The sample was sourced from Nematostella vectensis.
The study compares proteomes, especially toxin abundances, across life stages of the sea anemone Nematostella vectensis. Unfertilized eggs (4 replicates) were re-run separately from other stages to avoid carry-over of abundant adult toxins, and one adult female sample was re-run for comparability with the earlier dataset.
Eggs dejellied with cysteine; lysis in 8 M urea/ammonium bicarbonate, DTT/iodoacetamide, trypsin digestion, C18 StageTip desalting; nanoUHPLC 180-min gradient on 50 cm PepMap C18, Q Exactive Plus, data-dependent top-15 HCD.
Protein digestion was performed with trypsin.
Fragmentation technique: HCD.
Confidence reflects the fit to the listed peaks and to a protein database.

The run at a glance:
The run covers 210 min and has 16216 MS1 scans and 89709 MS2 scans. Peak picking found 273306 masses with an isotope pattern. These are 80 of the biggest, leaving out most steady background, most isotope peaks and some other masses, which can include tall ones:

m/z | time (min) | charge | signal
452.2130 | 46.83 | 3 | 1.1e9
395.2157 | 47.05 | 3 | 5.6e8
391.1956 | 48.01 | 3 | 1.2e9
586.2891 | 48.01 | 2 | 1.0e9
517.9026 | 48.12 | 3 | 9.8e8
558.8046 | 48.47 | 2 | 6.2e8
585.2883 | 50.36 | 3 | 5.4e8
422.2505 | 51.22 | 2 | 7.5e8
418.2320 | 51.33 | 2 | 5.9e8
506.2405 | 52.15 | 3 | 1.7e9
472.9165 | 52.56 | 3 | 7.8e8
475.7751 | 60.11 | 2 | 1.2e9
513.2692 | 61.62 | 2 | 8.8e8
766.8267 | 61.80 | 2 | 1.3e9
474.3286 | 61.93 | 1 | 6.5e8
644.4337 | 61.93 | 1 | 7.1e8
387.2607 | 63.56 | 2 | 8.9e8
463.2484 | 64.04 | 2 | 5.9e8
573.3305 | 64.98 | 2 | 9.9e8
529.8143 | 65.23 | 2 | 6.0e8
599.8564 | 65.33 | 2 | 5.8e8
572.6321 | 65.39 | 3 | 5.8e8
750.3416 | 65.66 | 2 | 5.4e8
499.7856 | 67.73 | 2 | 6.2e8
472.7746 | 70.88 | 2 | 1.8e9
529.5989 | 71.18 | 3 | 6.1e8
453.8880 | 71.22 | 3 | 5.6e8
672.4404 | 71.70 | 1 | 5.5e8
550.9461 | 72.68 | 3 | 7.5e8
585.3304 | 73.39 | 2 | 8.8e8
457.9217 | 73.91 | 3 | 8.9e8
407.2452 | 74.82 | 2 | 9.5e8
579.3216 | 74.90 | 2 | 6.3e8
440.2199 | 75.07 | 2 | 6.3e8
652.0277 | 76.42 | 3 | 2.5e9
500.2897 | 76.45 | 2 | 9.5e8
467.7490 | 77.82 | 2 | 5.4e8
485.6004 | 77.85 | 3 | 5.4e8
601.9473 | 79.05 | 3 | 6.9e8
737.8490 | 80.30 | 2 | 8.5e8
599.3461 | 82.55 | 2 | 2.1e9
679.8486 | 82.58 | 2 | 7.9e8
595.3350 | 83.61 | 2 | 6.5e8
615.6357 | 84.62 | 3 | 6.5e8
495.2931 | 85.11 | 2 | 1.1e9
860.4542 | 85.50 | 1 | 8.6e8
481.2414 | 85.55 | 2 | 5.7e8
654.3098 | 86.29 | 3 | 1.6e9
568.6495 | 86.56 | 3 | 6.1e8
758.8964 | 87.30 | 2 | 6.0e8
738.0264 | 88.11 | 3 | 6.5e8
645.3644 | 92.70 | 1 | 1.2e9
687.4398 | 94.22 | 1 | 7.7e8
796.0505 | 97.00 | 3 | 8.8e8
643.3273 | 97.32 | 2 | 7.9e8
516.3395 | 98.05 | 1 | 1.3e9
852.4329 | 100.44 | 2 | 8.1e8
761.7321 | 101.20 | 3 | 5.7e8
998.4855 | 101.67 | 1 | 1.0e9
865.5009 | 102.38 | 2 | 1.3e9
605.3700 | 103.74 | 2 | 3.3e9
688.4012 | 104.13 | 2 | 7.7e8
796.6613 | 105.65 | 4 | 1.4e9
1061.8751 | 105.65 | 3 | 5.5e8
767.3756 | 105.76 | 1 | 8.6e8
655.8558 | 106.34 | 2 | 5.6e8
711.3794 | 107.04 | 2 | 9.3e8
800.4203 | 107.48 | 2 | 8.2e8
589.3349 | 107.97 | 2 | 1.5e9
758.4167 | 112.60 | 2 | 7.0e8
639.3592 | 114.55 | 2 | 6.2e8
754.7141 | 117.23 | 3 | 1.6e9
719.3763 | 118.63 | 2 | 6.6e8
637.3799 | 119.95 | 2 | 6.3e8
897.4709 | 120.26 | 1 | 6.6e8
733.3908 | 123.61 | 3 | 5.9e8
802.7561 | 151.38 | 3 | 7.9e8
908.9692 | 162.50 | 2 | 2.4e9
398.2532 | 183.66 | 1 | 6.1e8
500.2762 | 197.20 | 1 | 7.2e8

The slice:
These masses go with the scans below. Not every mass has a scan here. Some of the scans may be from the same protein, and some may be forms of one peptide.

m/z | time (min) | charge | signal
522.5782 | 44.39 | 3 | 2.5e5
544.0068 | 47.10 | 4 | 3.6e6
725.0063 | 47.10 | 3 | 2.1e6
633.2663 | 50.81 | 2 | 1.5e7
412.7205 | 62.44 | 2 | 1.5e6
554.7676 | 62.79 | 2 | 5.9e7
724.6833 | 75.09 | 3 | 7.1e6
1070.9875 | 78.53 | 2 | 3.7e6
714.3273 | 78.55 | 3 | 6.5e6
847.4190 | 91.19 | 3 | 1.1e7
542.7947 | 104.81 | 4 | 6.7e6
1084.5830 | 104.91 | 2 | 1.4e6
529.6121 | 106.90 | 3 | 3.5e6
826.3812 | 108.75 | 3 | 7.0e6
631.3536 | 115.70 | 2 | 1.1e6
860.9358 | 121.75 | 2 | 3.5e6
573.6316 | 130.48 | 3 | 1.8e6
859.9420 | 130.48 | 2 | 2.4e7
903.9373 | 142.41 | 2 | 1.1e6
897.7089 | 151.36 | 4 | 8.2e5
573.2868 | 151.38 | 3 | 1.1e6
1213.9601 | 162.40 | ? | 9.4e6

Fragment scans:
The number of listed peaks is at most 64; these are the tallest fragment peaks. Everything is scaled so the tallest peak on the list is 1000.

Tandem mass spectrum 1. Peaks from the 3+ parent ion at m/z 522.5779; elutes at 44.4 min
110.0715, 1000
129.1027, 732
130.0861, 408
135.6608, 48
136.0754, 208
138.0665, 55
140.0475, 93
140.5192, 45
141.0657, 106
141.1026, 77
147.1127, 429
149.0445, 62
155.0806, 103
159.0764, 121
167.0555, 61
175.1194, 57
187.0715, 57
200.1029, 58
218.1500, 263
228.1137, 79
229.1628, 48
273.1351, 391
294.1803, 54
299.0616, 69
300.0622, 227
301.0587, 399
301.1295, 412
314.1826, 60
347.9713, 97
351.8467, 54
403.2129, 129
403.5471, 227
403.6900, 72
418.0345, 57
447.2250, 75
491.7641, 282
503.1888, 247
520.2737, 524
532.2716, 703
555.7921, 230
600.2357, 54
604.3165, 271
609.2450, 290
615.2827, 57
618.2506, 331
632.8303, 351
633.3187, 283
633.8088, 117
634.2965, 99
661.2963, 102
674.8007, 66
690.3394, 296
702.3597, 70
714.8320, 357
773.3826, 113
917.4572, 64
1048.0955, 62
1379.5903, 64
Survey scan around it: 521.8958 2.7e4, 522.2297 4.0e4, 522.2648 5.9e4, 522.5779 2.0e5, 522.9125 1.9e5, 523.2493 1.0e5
Rank 1: HYSDSREEGSSIAK
Posterior probability: 0.90
Not ruled out: -
Peaks accounted for: 110.0715 -> imm. H, 129.1027 -> y1-H2O+, 532.2716 -> y10++, 147.1127 -> y1+, 301.1295 -> b2+, 130.0861 -> y1-NH3+, 273.1351 -> a2+, 714.8320 -> y13++, 618.2506 -> b11++, 609.2450 -> b11-H2O++, 218.1500 -> y2+, 503.1888 -> b4+, 136.0754 -> imm. Y, 159.0764 -> EG-CO internal, 187.0715 -> EG internal

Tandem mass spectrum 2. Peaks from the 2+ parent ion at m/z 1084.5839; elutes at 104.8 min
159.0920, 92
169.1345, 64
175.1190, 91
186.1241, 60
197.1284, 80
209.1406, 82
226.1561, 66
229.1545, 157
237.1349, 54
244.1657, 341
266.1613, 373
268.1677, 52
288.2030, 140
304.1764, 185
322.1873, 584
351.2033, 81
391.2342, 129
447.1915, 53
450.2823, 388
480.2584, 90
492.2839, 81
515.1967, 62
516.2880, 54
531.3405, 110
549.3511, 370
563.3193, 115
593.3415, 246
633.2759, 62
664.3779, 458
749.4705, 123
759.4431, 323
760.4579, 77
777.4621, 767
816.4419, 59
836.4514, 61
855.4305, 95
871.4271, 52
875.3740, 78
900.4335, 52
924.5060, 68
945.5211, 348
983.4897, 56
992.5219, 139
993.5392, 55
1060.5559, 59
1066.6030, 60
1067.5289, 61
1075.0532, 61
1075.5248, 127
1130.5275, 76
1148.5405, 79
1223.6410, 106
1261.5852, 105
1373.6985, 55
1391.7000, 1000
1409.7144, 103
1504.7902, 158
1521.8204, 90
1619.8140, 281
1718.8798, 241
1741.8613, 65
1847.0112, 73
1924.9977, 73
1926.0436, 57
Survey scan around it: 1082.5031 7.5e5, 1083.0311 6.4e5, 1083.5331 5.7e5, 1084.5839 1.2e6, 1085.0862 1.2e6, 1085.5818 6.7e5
Rank 1: AIHKVDIPSFDWPVATFPK
Posterior probability: 0.99
Not ruled out: -
Peaks accounted for: 1391.7000 -> y12+, 777.4621 -> b7+, 322.1873 -> b3+, 664.3779 -> b6+, 450.2823 -> b4+, 266.1613 -> HK internal, 549.3511 -> b5+, 945.5211 -> y8+, 244.1657 -> y2+, 759.4431 -> y7+, 1619.8140 -> y14+, 1718.8798 -> y15+, 304.1764 -> b3-H2O+, 1504.7902 -> y13+, 992.5219 -> y17++, 391.2342 -> y3+, 749.4705 -> a7+, 563.3193 -> y5+, 531.3405 -> b5-H2O+, 1223.6410 -> b11+, 1409.7144 -> b12+, 159.0920 -> imm. W, 480.2584 -> HKVD internal, 492.2839 -> y4+, 197.1284 -> PV internal, 1924.9977 -> b17+, 226.1561 -> y2-H2O+, 169.1345 -> PV-CO internal, 1060.5559 -> y9+, 1373.6985 -> y12-H2O+, 268.1677 -> PVA internal

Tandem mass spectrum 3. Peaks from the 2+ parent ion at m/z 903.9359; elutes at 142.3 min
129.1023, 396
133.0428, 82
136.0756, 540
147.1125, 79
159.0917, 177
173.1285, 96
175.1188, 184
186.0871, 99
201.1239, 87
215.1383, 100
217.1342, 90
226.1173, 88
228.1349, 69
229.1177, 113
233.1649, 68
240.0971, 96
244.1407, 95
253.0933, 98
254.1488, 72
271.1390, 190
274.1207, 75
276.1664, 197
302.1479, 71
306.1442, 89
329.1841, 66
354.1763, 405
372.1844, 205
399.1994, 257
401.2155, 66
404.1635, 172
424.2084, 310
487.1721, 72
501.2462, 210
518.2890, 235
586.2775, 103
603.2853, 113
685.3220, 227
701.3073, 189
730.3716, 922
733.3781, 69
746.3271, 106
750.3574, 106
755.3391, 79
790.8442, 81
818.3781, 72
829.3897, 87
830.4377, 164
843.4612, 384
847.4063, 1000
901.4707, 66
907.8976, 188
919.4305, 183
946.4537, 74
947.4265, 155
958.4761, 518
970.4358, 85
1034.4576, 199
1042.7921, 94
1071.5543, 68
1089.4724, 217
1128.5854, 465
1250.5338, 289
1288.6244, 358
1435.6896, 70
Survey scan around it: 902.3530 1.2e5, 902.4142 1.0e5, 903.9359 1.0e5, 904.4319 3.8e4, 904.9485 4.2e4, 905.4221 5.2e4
Rank 1: [Carbamyl]-GLGTFC[Carbamidomethyl]GIDLPDLETR
Posterior probability: 0.85
Not ruled out: other (prob. 0.15)
Peaks accounted for: 730.3716 -> y6+, 958.4761 -> y8+, 1128.5854 -> y10+, 354.1763 -> b4-H2O+, 843.4612 -> y7+, 1288.6244 -> y11+, 518.2890 -> y4+, 501.2462 -> b5-H2O+, 372.1844 -> b4+, 276.1664 -> y2+, 271.1390 -> b3+, 175.1188 -> y1+, 306.1442 -> GTF internal, 133.0428 -> imm. C(cam), 1435.6896 -> y12+, 1071.5543 -> y9+

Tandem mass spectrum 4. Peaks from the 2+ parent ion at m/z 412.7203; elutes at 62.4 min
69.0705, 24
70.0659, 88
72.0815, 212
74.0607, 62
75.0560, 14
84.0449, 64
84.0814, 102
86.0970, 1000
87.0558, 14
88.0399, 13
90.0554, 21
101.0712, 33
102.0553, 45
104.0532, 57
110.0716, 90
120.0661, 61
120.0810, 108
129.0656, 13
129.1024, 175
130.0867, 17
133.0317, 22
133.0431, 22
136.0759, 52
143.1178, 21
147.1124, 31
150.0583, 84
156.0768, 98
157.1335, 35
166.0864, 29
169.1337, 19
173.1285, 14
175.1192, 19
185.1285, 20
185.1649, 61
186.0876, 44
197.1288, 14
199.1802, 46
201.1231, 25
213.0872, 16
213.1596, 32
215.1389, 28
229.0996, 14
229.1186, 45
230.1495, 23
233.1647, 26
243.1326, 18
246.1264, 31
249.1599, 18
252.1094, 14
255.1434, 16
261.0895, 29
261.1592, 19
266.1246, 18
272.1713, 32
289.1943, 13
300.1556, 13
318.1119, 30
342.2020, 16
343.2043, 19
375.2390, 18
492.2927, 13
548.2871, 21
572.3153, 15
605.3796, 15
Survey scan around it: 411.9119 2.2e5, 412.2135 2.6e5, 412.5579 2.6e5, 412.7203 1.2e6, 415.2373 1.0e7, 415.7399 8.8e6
Rank 1: unidentified

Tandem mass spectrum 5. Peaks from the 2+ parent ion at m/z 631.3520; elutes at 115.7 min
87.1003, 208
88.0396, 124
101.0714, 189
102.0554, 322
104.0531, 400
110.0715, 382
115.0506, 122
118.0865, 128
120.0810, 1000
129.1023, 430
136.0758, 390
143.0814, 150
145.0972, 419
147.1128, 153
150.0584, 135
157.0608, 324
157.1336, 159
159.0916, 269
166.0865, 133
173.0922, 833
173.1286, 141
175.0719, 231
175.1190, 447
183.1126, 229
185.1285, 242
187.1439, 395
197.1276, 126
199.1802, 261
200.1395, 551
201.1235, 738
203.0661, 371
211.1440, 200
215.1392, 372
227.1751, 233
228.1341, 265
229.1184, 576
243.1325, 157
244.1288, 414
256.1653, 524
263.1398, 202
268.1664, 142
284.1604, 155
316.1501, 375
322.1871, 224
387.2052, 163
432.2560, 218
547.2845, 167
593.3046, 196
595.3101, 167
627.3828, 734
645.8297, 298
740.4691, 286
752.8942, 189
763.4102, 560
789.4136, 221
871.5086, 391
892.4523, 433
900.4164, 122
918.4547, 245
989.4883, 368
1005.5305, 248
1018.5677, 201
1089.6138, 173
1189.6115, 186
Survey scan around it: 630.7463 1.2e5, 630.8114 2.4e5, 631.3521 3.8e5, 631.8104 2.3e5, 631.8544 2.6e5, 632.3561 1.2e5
Rank 1: TAAFMLPILER
Posterior probability: 0.99
Not ruled out: -
Peaks accounted for: 120.0810 -> imm. F, 173.0922 -> b2+, 627.3828 -> y5+, 175.1190 -> y1+, 145.0972 -> a2+, 244.1288 -> b3+, 104.0531 -> imm. M, 871.5086 -> y7+, 102.0554 -> imm. E, 740.4691 -> y6+, 1018.5677 -> y8+, 1089.6138 -> y9+

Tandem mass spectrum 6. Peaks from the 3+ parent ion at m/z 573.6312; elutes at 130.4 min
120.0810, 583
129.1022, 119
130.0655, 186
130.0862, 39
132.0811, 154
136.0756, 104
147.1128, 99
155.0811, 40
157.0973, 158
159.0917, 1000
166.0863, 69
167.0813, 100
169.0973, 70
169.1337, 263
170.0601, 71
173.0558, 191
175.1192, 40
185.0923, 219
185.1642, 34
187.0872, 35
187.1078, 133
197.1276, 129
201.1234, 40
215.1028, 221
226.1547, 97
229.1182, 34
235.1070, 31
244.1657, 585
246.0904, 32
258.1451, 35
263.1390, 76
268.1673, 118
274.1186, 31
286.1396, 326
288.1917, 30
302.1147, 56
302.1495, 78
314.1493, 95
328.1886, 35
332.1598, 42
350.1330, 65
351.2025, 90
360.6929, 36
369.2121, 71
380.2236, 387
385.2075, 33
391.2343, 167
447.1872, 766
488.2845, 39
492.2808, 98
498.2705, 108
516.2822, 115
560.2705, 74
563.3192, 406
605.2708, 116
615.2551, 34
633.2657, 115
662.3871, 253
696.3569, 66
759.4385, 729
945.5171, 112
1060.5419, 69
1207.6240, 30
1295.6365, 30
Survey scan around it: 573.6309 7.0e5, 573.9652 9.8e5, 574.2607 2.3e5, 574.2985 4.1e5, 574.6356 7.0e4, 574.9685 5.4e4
Compared with scan 2, this peptide measures about 449.28 Da lighter. Shared peaks include scan 2's y2+, y3+, y4+, y5+, y7+, y8+ and y9+. Moved by the same mass: scan 2's b6+ to 215.1028 (b2+ here), b7+ to 328.1886 (b3+ here).
Rank 1: VDIPSFDWPVATFPK
Posterior probability: 0.99
Not ruled out: -
Peaks accounted for: 159.0917 -> imm. W, 447.1872 -> PSFD internal, 759.4385 -> y7+, 244.1657 -> y2+, 120.0810 -> imm. F, 563.3192 -> y5+, 380.2236 -> y7++, 169.1337 -> PV-CO internal, 662.3871 -> y6+, 215.1028 -> b2+, 185.0923 -> PS internal, 391.2343 -> y3+, 157.0973 -> PS-CO internal, 187.1078 -> a2+, 197.1276 -> PV internal, 129.1022 -> y1-H2O+, 268.1673 -> PVA internal, 516.2822 -> PVATF internal, 633.2657 -> PSFDW internal, 945.5171 -> y8+, 167.0813 -> PS-H2O internal, 147.1128 -> y1+, 492.2808 -> y4+, 226.1547 -> y2-H2O+, 314.1493 -> PSF-H2O internal, 369.2121 -> PVAT internal, 1060.5419 -> y9+, 696.3569 -> y12++, 350.1330 -> SFD internal, 302.1147 -> DW internal, 332.1598 -> PSF internal, 201.1234 -> DI-CO internal, 130.0862 -> y1-NH3+, 328.1886 -> b3+, 229.1182 -> DI internal, 274.1186 -> DW-CO internal, 235.1070 -> SF internal, 1207.6240 -> y10+

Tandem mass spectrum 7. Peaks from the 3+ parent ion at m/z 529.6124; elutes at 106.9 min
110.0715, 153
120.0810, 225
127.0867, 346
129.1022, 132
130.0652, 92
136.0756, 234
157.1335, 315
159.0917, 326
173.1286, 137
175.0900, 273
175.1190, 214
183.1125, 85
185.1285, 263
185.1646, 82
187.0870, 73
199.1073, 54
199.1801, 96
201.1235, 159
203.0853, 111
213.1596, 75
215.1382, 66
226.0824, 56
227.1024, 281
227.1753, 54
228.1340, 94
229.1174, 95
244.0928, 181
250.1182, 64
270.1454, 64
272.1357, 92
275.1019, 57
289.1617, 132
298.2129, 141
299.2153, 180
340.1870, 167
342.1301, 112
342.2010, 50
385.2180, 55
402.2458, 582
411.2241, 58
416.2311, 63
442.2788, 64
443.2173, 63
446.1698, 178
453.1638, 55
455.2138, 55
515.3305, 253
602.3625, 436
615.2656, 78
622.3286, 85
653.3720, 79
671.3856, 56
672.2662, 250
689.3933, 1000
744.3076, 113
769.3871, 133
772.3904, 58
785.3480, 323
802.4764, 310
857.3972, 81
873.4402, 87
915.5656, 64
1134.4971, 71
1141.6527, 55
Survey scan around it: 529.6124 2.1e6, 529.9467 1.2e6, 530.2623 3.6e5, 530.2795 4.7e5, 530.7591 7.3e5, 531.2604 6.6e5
Rank 1: AMQDPEILSSIINR
Posterior probability: 0.99
Not ruled out: -
Peaks accounted for: 689.3933 -> y6+, 402.2458 -> y3+, 602.3625 -> y5+, 785.3480 -> b7+, 802.4764 -> y7+, 227.1024 -> PE internal, 175.0900 -> a2+, 515.3305 -> y4+, 672.2662 -> b6+, 175.1190 -> y1+, 244.0928 -> QD internal, 446.1698 -> b4+, 340.1870 -> PEI internal, 201.1235 -> LS internal, 173.1286 -> LS-CO internal, 289.1617 -> y2+, 342.1301 -> DPE internal, 203.0853 -> b2+, 199.1801 -> IL-CO internal, 228.1340 -> IN internal, 272.1357 -> y2-NH3+, 183.1125 -> LS-H2O internal, 915.5656 -> y8+, 671.3856 -> y6-H2O+, 385.2180 -> y3-NH3+, 455.2138 -> DPEI internal, 1141.6527 -> y10+, 199.1073 -> PE-CO internal, 227.1753 -> IL internal

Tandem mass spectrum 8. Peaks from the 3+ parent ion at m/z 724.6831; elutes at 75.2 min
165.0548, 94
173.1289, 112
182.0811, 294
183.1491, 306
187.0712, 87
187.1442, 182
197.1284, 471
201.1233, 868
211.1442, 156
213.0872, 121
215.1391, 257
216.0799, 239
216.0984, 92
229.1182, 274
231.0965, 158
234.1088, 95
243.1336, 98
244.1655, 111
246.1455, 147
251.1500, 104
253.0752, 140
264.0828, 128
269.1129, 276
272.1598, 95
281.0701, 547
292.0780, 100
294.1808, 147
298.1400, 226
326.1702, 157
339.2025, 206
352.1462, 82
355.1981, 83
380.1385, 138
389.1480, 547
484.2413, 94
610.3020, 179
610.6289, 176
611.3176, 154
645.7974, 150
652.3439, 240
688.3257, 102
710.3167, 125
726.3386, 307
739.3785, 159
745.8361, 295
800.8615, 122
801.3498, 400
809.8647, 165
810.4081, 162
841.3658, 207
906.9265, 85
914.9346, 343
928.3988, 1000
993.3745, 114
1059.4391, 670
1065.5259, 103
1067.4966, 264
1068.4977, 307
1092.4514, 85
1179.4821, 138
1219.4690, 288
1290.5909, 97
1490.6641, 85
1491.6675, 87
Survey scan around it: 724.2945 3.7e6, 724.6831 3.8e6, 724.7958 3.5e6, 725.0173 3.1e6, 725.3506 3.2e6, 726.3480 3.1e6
Rank 1: ITEPIQAEGGDNHASPNFFK
Posterior probability: 0.99
Not ruled out: -
Peaks accounted for: 197.1284 -> b2-H2O+, 801.3498 -> y15-NH3++, 914.9346 -> y17++, 745.8361 -> y14++, 215.1391 -> b2+, 652.3439 -> y5+, 339.2025 -> PIQ internal, 187.1442 -> a2+, 809.8647 -> y15++, 810.4081 -> y7+, 739.3785 -> y6+, 326.1702 -> b3-H2O+, 645.7974 -> y12++, 294.1808 -> y2+, 710.3167 -> y13++, 800.8615 -> b16-NH3++, 1290.5909 -> y12+, 1491.6675 -> y14+ isotope, 1490.6641 -> y14+

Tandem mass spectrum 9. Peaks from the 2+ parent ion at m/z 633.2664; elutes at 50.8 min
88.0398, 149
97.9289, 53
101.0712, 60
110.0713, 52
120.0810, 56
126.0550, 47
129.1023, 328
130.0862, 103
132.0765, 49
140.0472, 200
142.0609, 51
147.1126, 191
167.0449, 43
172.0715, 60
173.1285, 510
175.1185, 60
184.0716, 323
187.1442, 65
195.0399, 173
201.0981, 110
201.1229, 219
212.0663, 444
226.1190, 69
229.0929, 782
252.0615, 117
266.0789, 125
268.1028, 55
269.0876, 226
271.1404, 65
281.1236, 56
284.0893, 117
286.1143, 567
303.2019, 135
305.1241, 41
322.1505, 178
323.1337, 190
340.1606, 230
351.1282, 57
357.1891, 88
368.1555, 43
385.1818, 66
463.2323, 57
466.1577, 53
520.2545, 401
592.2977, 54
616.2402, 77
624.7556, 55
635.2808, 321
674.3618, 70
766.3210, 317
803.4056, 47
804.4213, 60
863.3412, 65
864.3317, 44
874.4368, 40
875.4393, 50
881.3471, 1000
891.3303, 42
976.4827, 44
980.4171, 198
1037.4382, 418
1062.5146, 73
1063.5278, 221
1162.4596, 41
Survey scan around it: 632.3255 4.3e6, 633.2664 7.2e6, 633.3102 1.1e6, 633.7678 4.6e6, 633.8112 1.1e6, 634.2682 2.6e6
Rank 1: NNGVDMDGC[Carbamidomethyl]GVK
Posterior probability: 0.99
Not ruled out: -
Peaks accounted for: 881.3471 -> y8+, 229.0929 -> b2+, 286.1143 -> b3+, 212.0663 -> b2-NH3+, 1037.4382 -> y10+, 520.2545 -> y5+, 129.1023 -> y1-H2O+, 635.2808 -> y6+, 766.3210 -> y7+, 269.0876 -> b3-NH3+, 980.4171 -> y9+, 147.1126 -> y1+, 88.0398 -> imm. D, 303.2019 -> y3+, 201.0981 -> a2+, 130.0862 -> y1-NH3+, 357.1891 -> a4+, 385.1818 -> b4+, 271.1404 -> NGV internal, 863.3412 -> y8-H2O+, 172.0715 -> NG internal, 463.2323 -> y4+, 624.7556 -> prec-NH3++, 268.1028 -> b3-H2O+, 368.1555 -> b4-NH3+

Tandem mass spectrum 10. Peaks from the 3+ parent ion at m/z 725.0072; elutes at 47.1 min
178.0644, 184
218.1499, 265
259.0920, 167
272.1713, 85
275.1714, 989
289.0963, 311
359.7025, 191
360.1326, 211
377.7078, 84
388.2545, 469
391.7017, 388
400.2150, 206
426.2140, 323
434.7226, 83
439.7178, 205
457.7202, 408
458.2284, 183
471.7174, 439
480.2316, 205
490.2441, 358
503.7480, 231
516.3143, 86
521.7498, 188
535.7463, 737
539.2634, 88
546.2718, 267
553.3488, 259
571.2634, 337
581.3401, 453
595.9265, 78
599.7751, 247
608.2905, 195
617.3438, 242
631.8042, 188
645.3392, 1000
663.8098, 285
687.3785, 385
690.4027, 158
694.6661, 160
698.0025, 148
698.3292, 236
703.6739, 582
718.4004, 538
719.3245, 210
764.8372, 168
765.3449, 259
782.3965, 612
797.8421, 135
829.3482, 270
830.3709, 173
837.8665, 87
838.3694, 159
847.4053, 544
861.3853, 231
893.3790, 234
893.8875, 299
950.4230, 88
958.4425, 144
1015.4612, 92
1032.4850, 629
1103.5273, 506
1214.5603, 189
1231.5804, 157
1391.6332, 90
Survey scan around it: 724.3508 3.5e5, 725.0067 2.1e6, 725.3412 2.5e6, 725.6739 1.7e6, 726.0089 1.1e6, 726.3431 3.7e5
Rank 1: M[Oxidation]REIVHC[Carbamidomethyl]QAGQC[Carbamidomethyl]GNQIGAK
Posterior probability: 0.99
Not ruled out: -
Peaks accounted for: 645.3392 -> b5+, 275.1714 -> y3+, 535.7463 -> b8++, 1032.4850 -> y10+, 782.3965 -> b6+, 703.6739 -> prec-CH4SO+++, 847.4053 -> y8+, 718.4004 -> b6-CH4SO+, 1103.5273 -> y11+, 388.2545 -> y4+, 581.3401 -> b5-CH4SO+, 471.7174 -> b7++, 391.7017 -> b6++, 687.3785 -> y7+, 571.2634 -> b9++, 289.0963 -> C[Carbamidomethyl]Q internal, 893.8875 -> b15++ isotope, 663.8098 -> b11++, 829.3482 -> b14++, 546.2718 -> b4+, 218.1499 -> y2+, 765.3449 -> y14++ isotope, 599.7751 -> b10++, 617.3438 -> a5+, 893.3790 -> b15++, 360.1326 -> C[Carbamidomethyl]QA internal, 719.3245 -> prec-NH3+++, 1214.5603 -> y12-NH3+, 830.3709 -> y8-NH3+, 764.8372 -> y14++, 1231.5804 -> y12+, 958.4425 -> y9-NH3+, 1015.4612 -> y10-NH3+, 516.3143 -> y5+

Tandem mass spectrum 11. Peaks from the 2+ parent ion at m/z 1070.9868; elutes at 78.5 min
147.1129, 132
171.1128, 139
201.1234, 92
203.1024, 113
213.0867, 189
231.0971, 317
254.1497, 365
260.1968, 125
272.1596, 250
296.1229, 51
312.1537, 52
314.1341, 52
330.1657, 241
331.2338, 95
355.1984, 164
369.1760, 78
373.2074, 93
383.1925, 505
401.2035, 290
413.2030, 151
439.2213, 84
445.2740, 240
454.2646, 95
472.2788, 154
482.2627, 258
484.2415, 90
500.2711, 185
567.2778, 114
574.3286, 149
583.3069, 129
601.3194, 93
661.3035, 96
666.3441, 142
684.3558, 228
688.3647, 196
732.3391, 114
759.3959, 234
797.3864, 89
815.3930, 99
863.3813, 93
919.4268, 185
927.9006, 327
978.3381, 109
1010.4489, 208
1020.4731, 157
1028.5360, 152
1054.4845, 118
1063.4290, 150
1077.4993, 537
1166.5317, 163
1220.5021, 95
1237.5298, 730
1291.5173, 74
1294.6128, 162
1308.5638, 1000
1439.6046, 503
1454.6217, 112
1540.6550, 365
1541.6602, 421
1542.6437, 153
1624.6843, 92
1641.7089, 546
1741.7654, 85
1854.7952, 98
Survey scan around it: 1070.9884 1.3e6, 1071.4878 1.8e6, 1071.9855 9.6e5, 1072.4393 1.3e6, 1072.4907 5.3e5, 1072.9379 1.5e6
Rank 1: GLTEVTTMAC[Carbamidomethyl]GTC[Carbamidomethyl]ANENAIK
Posterior probability: 0.99
Not ruled out: -
Peaks accounted for: 1308.5638 -> y12+, 1237.5298 -> y11+, 1641.7089 -> y15+, 1077.4993 -> y10+, 383.1925 -> b4-H2O+, 1439.6046 -> y13+, 1541.6602 -> y14+ isotope, 254.1497 -> b3-H2O+, 1540.6550 -> y14+, 231.0971 -> TE internal, 401.2035 -> b4+, 482.2627 -> b5-H2O+, 272.1596 -> b3+, 330.1657 -> TEV internal, 445.2740 -> y4+, 759.3959 -> y7+, 684.3558 -> b7-H2O+, 688.3647 -> y6+, 213.0867 -> TE-H2O internal, 919.4268 -> y8+, 500.2711 -> b5+, 1020.4731 -> y9+, 472.2788 -> a5+, 171.1128 -> b2+, 147.1129 -> y1+, 583.3069 -> b6-H2O+, 260.1968 -> y2+, 203.1024 -> TT internal, 815.3930 -> b8-H2O+, 331.2338 -> y3+, 1220.5021 -> y11-NH3+, 601.3194 -> b6+, 373.2074 -> a4+, 1624.6843 -> y15-NH3+, 201.1234 -> VT internal, 312.1537 -> TEV-H2O internal

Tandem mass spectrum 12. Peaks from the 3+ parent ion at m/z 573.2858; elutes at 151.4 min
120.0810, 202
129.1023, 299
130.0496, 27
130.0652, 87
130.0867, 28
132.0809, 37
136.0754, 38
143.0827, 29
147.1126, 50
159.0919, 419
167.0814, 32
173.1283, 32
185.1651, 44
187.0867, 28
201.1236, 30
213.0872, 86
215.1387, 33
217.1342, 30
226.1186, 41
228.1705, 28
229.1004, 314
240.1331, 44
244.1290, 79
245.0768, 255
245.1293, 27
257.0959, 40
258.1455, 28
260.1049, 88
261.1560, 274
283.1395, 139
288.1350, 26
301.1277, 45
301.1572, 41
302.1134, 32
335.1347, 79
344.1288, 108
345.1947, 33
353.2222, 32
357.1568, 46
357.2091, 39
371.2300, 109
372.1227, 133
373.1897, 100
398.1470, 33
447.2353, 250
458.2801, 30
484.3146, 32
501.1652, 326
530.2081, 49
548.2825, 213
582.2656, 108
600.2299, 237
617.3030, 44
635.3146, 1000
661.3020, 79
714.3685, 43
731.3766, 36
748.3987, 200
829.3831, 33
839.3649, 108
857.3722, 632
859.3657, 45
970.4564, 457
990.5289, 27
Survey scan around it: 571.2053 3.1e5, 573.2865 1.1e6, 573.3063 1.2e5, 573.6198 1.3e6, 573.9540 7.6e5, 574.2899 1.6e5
Rank 1: C[Pyro-carbamidomethyl]LDEVKEIISTWNK
Posterior probability: 0.75
Not ruled out: other (prob. 0.25)
Peaks accounted for: 635.3146 -> y5+, 857.3722 -> b7+, 970.4564 -> b8+, 159.0919 -> imm. W, 501.1652 -> b4+, 229.1004 -> a2+, 129.1023 -> y1-H2O+, 261.1560 -> y2+, 245.0768 -> DE internal, 447.2353 -> y3+, 600.2299 -> b5+, 548.2825 -> y4+, 748.3987 -> y6+, 372.1227 -> b3+, 371.2300 -> KEI internal, 344.1288 -> a3+, 839.3649 -> b7-H2O+, 244.1290 -> y2-NH3+, 147.1126 -> y1+, 301.1277 -> WN internal, 617.3030 -> y5-H2O+, 240.1331 -> KE-H2O internal, 257.0959 -> b2+, 731.3766 -> y12++, 173.1283 -> IS-CO internal, 484.3146 -> KEII internal, 201.1236 -> IS internal, 130.0867 -> y1-NH3+, 228.1705 -> VK internal, 258.1455 -> KE internal, 990.5289 -> y8+, 288.1350 -> TW internal

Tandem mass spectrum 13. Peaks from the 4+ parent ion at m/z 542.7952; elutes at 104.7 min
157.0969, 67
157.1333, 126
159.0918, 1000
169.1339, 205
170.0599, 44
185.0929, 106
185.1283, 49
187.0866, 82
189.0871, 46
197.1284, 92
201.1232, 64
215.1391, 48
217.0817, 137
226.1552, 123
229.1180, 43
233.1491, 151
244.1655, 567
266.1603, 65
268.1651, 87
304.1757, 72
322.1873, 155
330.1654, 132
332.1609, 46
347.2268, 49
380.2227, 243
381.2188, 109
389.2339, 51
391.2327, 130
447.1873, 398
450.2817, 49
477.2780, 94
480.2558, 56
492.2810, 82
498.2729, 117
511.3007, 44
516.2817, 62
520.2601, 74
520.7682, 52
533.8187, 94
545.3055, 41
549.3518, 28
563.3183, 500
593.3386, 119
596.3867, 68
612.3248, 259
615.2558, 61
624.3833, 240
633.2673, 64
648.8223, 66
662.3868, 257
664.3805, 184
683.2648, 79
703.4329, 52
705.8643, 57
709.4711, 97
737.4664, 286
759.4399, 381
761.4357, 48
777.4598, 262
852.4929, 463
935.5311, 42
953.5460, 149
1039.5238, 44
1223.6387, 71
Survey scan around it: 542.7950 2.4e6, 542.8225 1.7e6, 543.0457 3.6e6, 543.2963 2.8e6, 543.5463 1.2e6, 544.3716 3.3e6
Same neutral mass as scan 2, in a different charge state and at about the same time. Recurring here: scan 2's b6+, b7+, b11+, y2+, y3+, y4+, y5+ and y7+.
Rank 1: AIHKVDIPSFDWPVATFPK
Posterior probability: 0.99
Not ruled out: -
Peaks accounted for: 159.0918 -> imm. W, 244.1655 -> y2+, 563.3183 -> y5+, 447.1873 -> PSFD internal, 759.4399 -> y7+, 777.4598 -> b7+, 612.3248 -> b11++, 662.3868 -> y6+, 380.2227 -> y7++, 169.1339 -> PV-CO internal, 664.3805 -> b6+, 322.1873 -> b3+, 391.2327 -> y3+, 157.1333 -> a2+, 226.1552 -> y2-H2O+, 185.0929 -> PS internal, 197.1284 -> PV internal, 268.1651 -> PVA internal, 492.2810 -> y4+, 304.1757 -> b3-H2O+, 1223.6387 -> b11+, 157.0969 -> PS-CO internal, 266.1603 -> HK internal, 633.2673 -> PSFDW internal, 201.1232 -> DI-CO internal, 516.2817 -> PVATF internal, 480.2558 -> HKVD internal, 389.2339 -> b7++, 185.1283 -> b2+, 450.2817 -> b4+, 332.1609 -> PSF internal, 229.1180 -> DI internal, 545.3055 -> y5-H2O+, 549.3518 -> b5+

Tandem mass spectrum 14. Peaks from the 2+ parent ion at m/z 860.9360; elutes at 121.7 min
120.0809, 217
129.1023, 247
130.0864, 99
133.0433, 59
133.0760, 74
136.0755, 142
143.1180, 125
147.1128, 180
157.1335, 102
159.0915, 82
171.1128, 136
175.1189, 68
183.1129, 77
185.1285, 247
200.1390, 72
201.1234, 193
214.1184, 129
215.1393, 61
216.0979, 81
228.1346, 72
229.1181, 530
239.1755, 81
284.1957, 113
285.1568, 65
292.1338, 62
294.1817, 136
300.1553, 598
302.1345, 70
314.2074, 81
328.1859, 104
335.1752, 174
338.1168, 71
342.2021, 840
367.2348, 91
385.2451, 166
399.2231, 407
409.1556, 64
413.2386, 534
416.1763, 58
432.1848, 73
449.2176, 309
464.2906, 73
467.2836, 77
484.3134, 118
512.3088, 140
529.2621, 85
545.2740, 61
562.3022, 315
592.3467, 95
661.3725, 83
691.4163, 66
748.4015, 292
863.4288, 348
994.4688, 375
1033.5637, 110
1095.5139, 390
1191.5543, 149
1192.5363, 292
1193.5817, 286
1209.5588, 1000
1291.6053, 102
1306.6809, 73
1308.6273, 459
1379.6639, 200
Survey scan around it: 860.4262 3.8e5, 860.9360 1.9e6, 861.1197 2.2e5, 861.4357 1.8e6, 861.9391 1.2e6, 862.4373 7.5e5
Rank 1: LDLAVNTMDSVLNGMK
Posterior probability: 0.99
Not ruled out: -
Peaks accounted for: 1209.5588 -> y11+, 342.2021 -> b3+, 300.1553 -> DLA internal, 413.2386 -> b4+, 229.1181 -> b2+, 1308.6273 -> y12+, 399.2231 -> DLAV internal, 1095.5139 -> y10+, 994.4688 -> y9+, 863.4288 -> y8+, 562.3022 -> y5+, 449.2176 -> y4+, 748.4015 -> y7+, 1192.5363 -> y11-NH3+, 129.1023 -> y1-H2O+, 185.1285 -> LA internal, 1379.6639 -> y13+, 201.1234 -> a2+, 147.1128 -> y1+, 335.1752 -> y3+, 385.2451 -> a4+, 1191.5543 -> y11-H2O+, 512.3088 -> b5+, 171.1128 -> AV internal, 214.1184 -> VN internal, 143.1180 -> AV-CO internal, 484.3134 -> a5+, 284.1957 -> LAV internal, 157.1335 -> LA-CO internal, 1291.6053 -> y12-NH3+, 130.0864 -> y1-NH3+, 661.3725 -> y6+, 216.0979 -> NT internal, 314.2074 -> a3+, 200.1390 -> LN-CO internal, 228.1346 -> LN internal, 302.1345 -> DSV internal, 285.1568 -> AVN internal, 545.2740 -> y5-NH3+

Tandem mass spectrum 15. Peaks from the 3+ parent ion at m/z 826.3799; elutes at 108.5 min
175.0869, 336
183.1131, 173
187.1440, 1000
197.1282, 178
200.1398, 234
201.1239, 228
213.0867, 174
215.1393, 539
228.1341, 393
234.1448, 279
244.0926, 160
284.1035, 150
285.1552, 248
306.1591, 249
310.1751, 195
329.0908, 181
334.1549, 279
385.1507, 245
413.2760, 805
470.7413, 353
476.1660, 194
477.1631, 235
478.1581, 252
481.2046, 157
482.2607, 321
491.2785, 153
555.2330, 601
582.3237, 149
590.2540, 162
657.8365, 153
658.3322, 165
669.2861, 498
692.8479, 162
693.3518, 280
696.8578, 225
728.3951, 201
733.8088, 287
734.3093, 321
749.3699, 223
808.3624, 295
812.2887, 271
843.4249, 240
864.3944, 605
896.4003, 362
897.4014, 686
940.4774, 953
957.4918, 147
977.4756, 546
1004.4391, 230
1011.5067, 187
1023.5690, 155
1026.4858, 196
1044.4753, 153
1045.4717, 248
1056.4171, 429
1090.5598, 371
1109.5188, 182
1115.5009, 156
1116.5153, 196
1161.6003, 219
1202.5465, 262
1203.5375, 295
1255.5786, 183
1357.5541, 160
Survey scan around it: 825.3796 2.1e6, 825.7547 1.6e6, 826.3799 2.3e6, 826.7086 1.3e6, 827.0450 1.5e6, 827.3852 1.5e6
Rank 1: FWAHEHWDLDEAPDFVTFSK
Posterior probability: 0.99
Not ruled out: -
Peaks accounted for: 940.4774 -> y8+, 555.2330 -> b8++, 669.2861 -> b10++, 470.7413 -> y8++, 482.2607 -> y4+, 734.3093 -> b11++ isotope, 733.8088 -> b11++, 234.1448 -> y2+, 334.1549 -> b2+, 306.1591 -> a2+, 843.4249 -> y7+, 728.3951 -> y6+, 1011.5067 -> y9+, 1255.5786 -> y11+

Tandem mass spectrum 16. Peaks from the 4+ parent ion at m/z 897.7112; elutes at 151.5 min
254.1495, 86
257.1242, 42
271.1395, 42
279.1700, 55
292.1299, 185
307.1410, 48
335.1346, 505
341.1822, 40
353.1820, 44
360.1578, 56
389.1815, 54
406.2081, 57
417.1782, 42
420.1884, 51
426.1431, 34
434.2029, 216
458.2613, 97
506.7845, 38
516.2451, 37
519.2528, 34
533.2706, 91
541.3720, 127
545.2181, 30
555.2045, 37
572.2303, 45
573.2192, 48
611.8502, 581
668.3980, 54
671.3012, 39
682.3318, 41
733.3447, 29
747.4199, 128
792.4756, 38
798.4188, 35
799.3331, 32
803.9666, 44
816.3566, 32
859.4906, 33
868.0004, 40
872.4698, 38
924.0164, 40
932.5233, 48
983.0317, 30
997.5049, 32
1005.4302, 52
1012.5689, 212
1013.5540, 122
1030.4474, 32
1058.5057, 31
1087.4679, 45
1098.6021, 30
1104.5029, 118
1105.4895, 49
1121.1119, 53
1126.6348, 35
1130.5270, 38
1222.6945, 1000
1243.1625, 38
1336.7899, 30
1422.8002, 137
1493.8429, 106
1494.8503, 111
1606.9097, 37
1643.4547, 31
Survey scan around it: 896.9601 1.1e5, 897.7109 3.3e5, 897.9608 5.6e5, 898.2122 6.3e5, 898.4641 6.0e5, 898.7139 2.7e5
Rank 1: GNYVVDADGNVMLDVYQQIASIPLGYNHPALLK
Posterior probability: 0.90
Not ruled out: -
Peaks accounted for: 1222.6945 -> y11+, 611.8502 -> y11++, 335.1346 -> b3+, 434.2029 -> b4+, 1012.5689 -> y9+, 292.1299 -> YQ internal, 1422.8002 -> y13+, 747.4199 -> y14++, 541.3720 -> y5+, 1013.5540 -> y18++, 1104.5029 -> b11+, 1494.8503 -> y14+ isotope, 1493.8429 -> y14+, 533.2706 -> b5+, 406.2081 -> a4+, 360.1578 -> MLD internal, 668.3980 -> y12++, 1005.4302 -> b10+, 420.1884 -> YQQ internal, 307.1410 -> a3+, 1087.4679 -> b11-NH3+, 803.9666 -> y15++, 417.1782 -> b4-NH3+, 271.1395 -> GNV internal, 257.1242 -> QQ internal, 682.3318 -> PLGYNH internal, 868.0004 -> y16++, 792.4756 -> y7+, 506.7845 -> y9++, 516.2451 -> b5-NH3+, 1606.9097 -> y15+, 519.2528 -> VYQQ internal, 859.4906 -> y16-NH3++, 816.3566 -> b8-H2O+

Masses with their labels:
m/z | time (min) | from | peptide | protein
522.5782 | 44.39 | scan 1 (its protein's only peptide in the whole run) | HYSDSREEGSSIAK | Vesicle-associated membrane protein 7 (A7SBE8) (rests on one peptide)
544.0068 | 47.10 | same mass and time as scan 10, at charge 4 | M[Oxidation]REIVHC[Carbamidomethyl]QAGQC[Carbamidomethyl]GNQIGAK | Tubulin beta chain (A7S8I3)
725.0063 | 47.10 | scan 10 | M[Oxidation]REIVHC[Carbamidomethyl]QAGQC[Carbamidomethyl]GNQIGAK | Tubulin beta chain (A7S8I3)
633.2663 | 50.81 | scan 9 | NNGVDMDGC[Carbamidomethyl]GVK | (S)-3-amino-2-methylpropionate transaminase (A7SPT6)
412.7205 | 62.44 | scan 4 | unassigned | -
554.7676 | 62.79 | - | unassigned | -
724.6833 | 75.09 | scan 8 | ITEPIQAEGGDNHASPNFFK | (S)-3-amino-2-methylpropionate transaminase (A7SPT6)
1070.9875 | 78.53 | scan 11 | GLTEVTTMAC[Carbamidomethyl]GTC[Carbamidomethyl]ANENAIK | (S)-3-amino-2-methylpropionate transaminase (A7SPT6)
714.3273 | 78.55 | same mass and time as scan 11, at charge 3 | GLTEVTTMAC[Carbamidomethyl]GTC[Carbamidomethyl]ANENAIK | (S)-3-amino-2-methylpropionate transaminase (A7SPT6)
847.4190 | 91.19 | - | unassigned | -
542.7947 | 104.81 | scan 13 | AIHKVDIPSFDWPVATFPK | (S)-3-amino-2-methylpropionate transaminase (A7SPT6)
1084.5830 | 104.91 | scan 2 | AIHKVDIPSFDWPVATFPK | (S)-3-amino-2-methylpropionate transaminase (A7SPT6)
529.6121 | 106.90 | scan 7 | AMQDPEILSSIINR | (S)-3-amino-2-methylpropionate transaminase (A7SPT6)
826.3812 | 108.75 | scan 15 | FWAHEHWDLDEAPDFVTFSK | a variant or close relative of (S)-3-amino-2-methylpropionate transaminase (A7SPT6)
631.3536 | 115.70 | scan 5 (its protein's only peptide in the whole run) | TAAFMLPILER | RNA helicase (A7SAN9) (rests on one peptide)
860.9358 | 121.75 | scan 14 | LDLAVNTMDSVLNGMK | (S)-3-amino-2-methylpropionate transaminase (A7SPT6)
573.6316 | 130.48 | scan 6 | VDIPSFDWPVATFPK | (S)-3-amino-2-methylpropionate transaminase (A7SPT6)
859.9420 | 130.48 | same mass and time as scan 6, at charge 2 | VDIPSFDWPVATFPK | (S)-3-amino-2-methylpropionate transaminase (A7SPT6)
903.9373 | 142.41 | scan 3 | [Carbamyl]-GLGTFC[Carbamidomethyl]GIDLPDLETR | (S)-3-amino-2-methylpropionate transaminase (A7SPT6)
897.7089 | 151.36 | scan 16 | GNYVVDADGNVMLDVYQQIASIPLGYNHPALLK | (S)-3-amino-2-methylpropionate transaminase (A7SPT6)
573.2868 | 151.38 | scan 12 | C[Pyro-carbamidomethyl]LDEVKEIISTWNK (uncertain) | (S)-3-amino-2-methylpropionate transaminase (A7SPT6), if the peptide is right
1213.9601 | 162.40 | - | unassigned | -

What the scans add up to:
- Scans 2, 3, 6, 7, 8, 9, 11, 13, 14, 15 and 16: 10 peptides of (S)-3-amino-2-methylpropionate transaminase (NEMVEDRAFT_v1g227385, A7SPT6) or of its close relatives. Scan 12 may belong here too.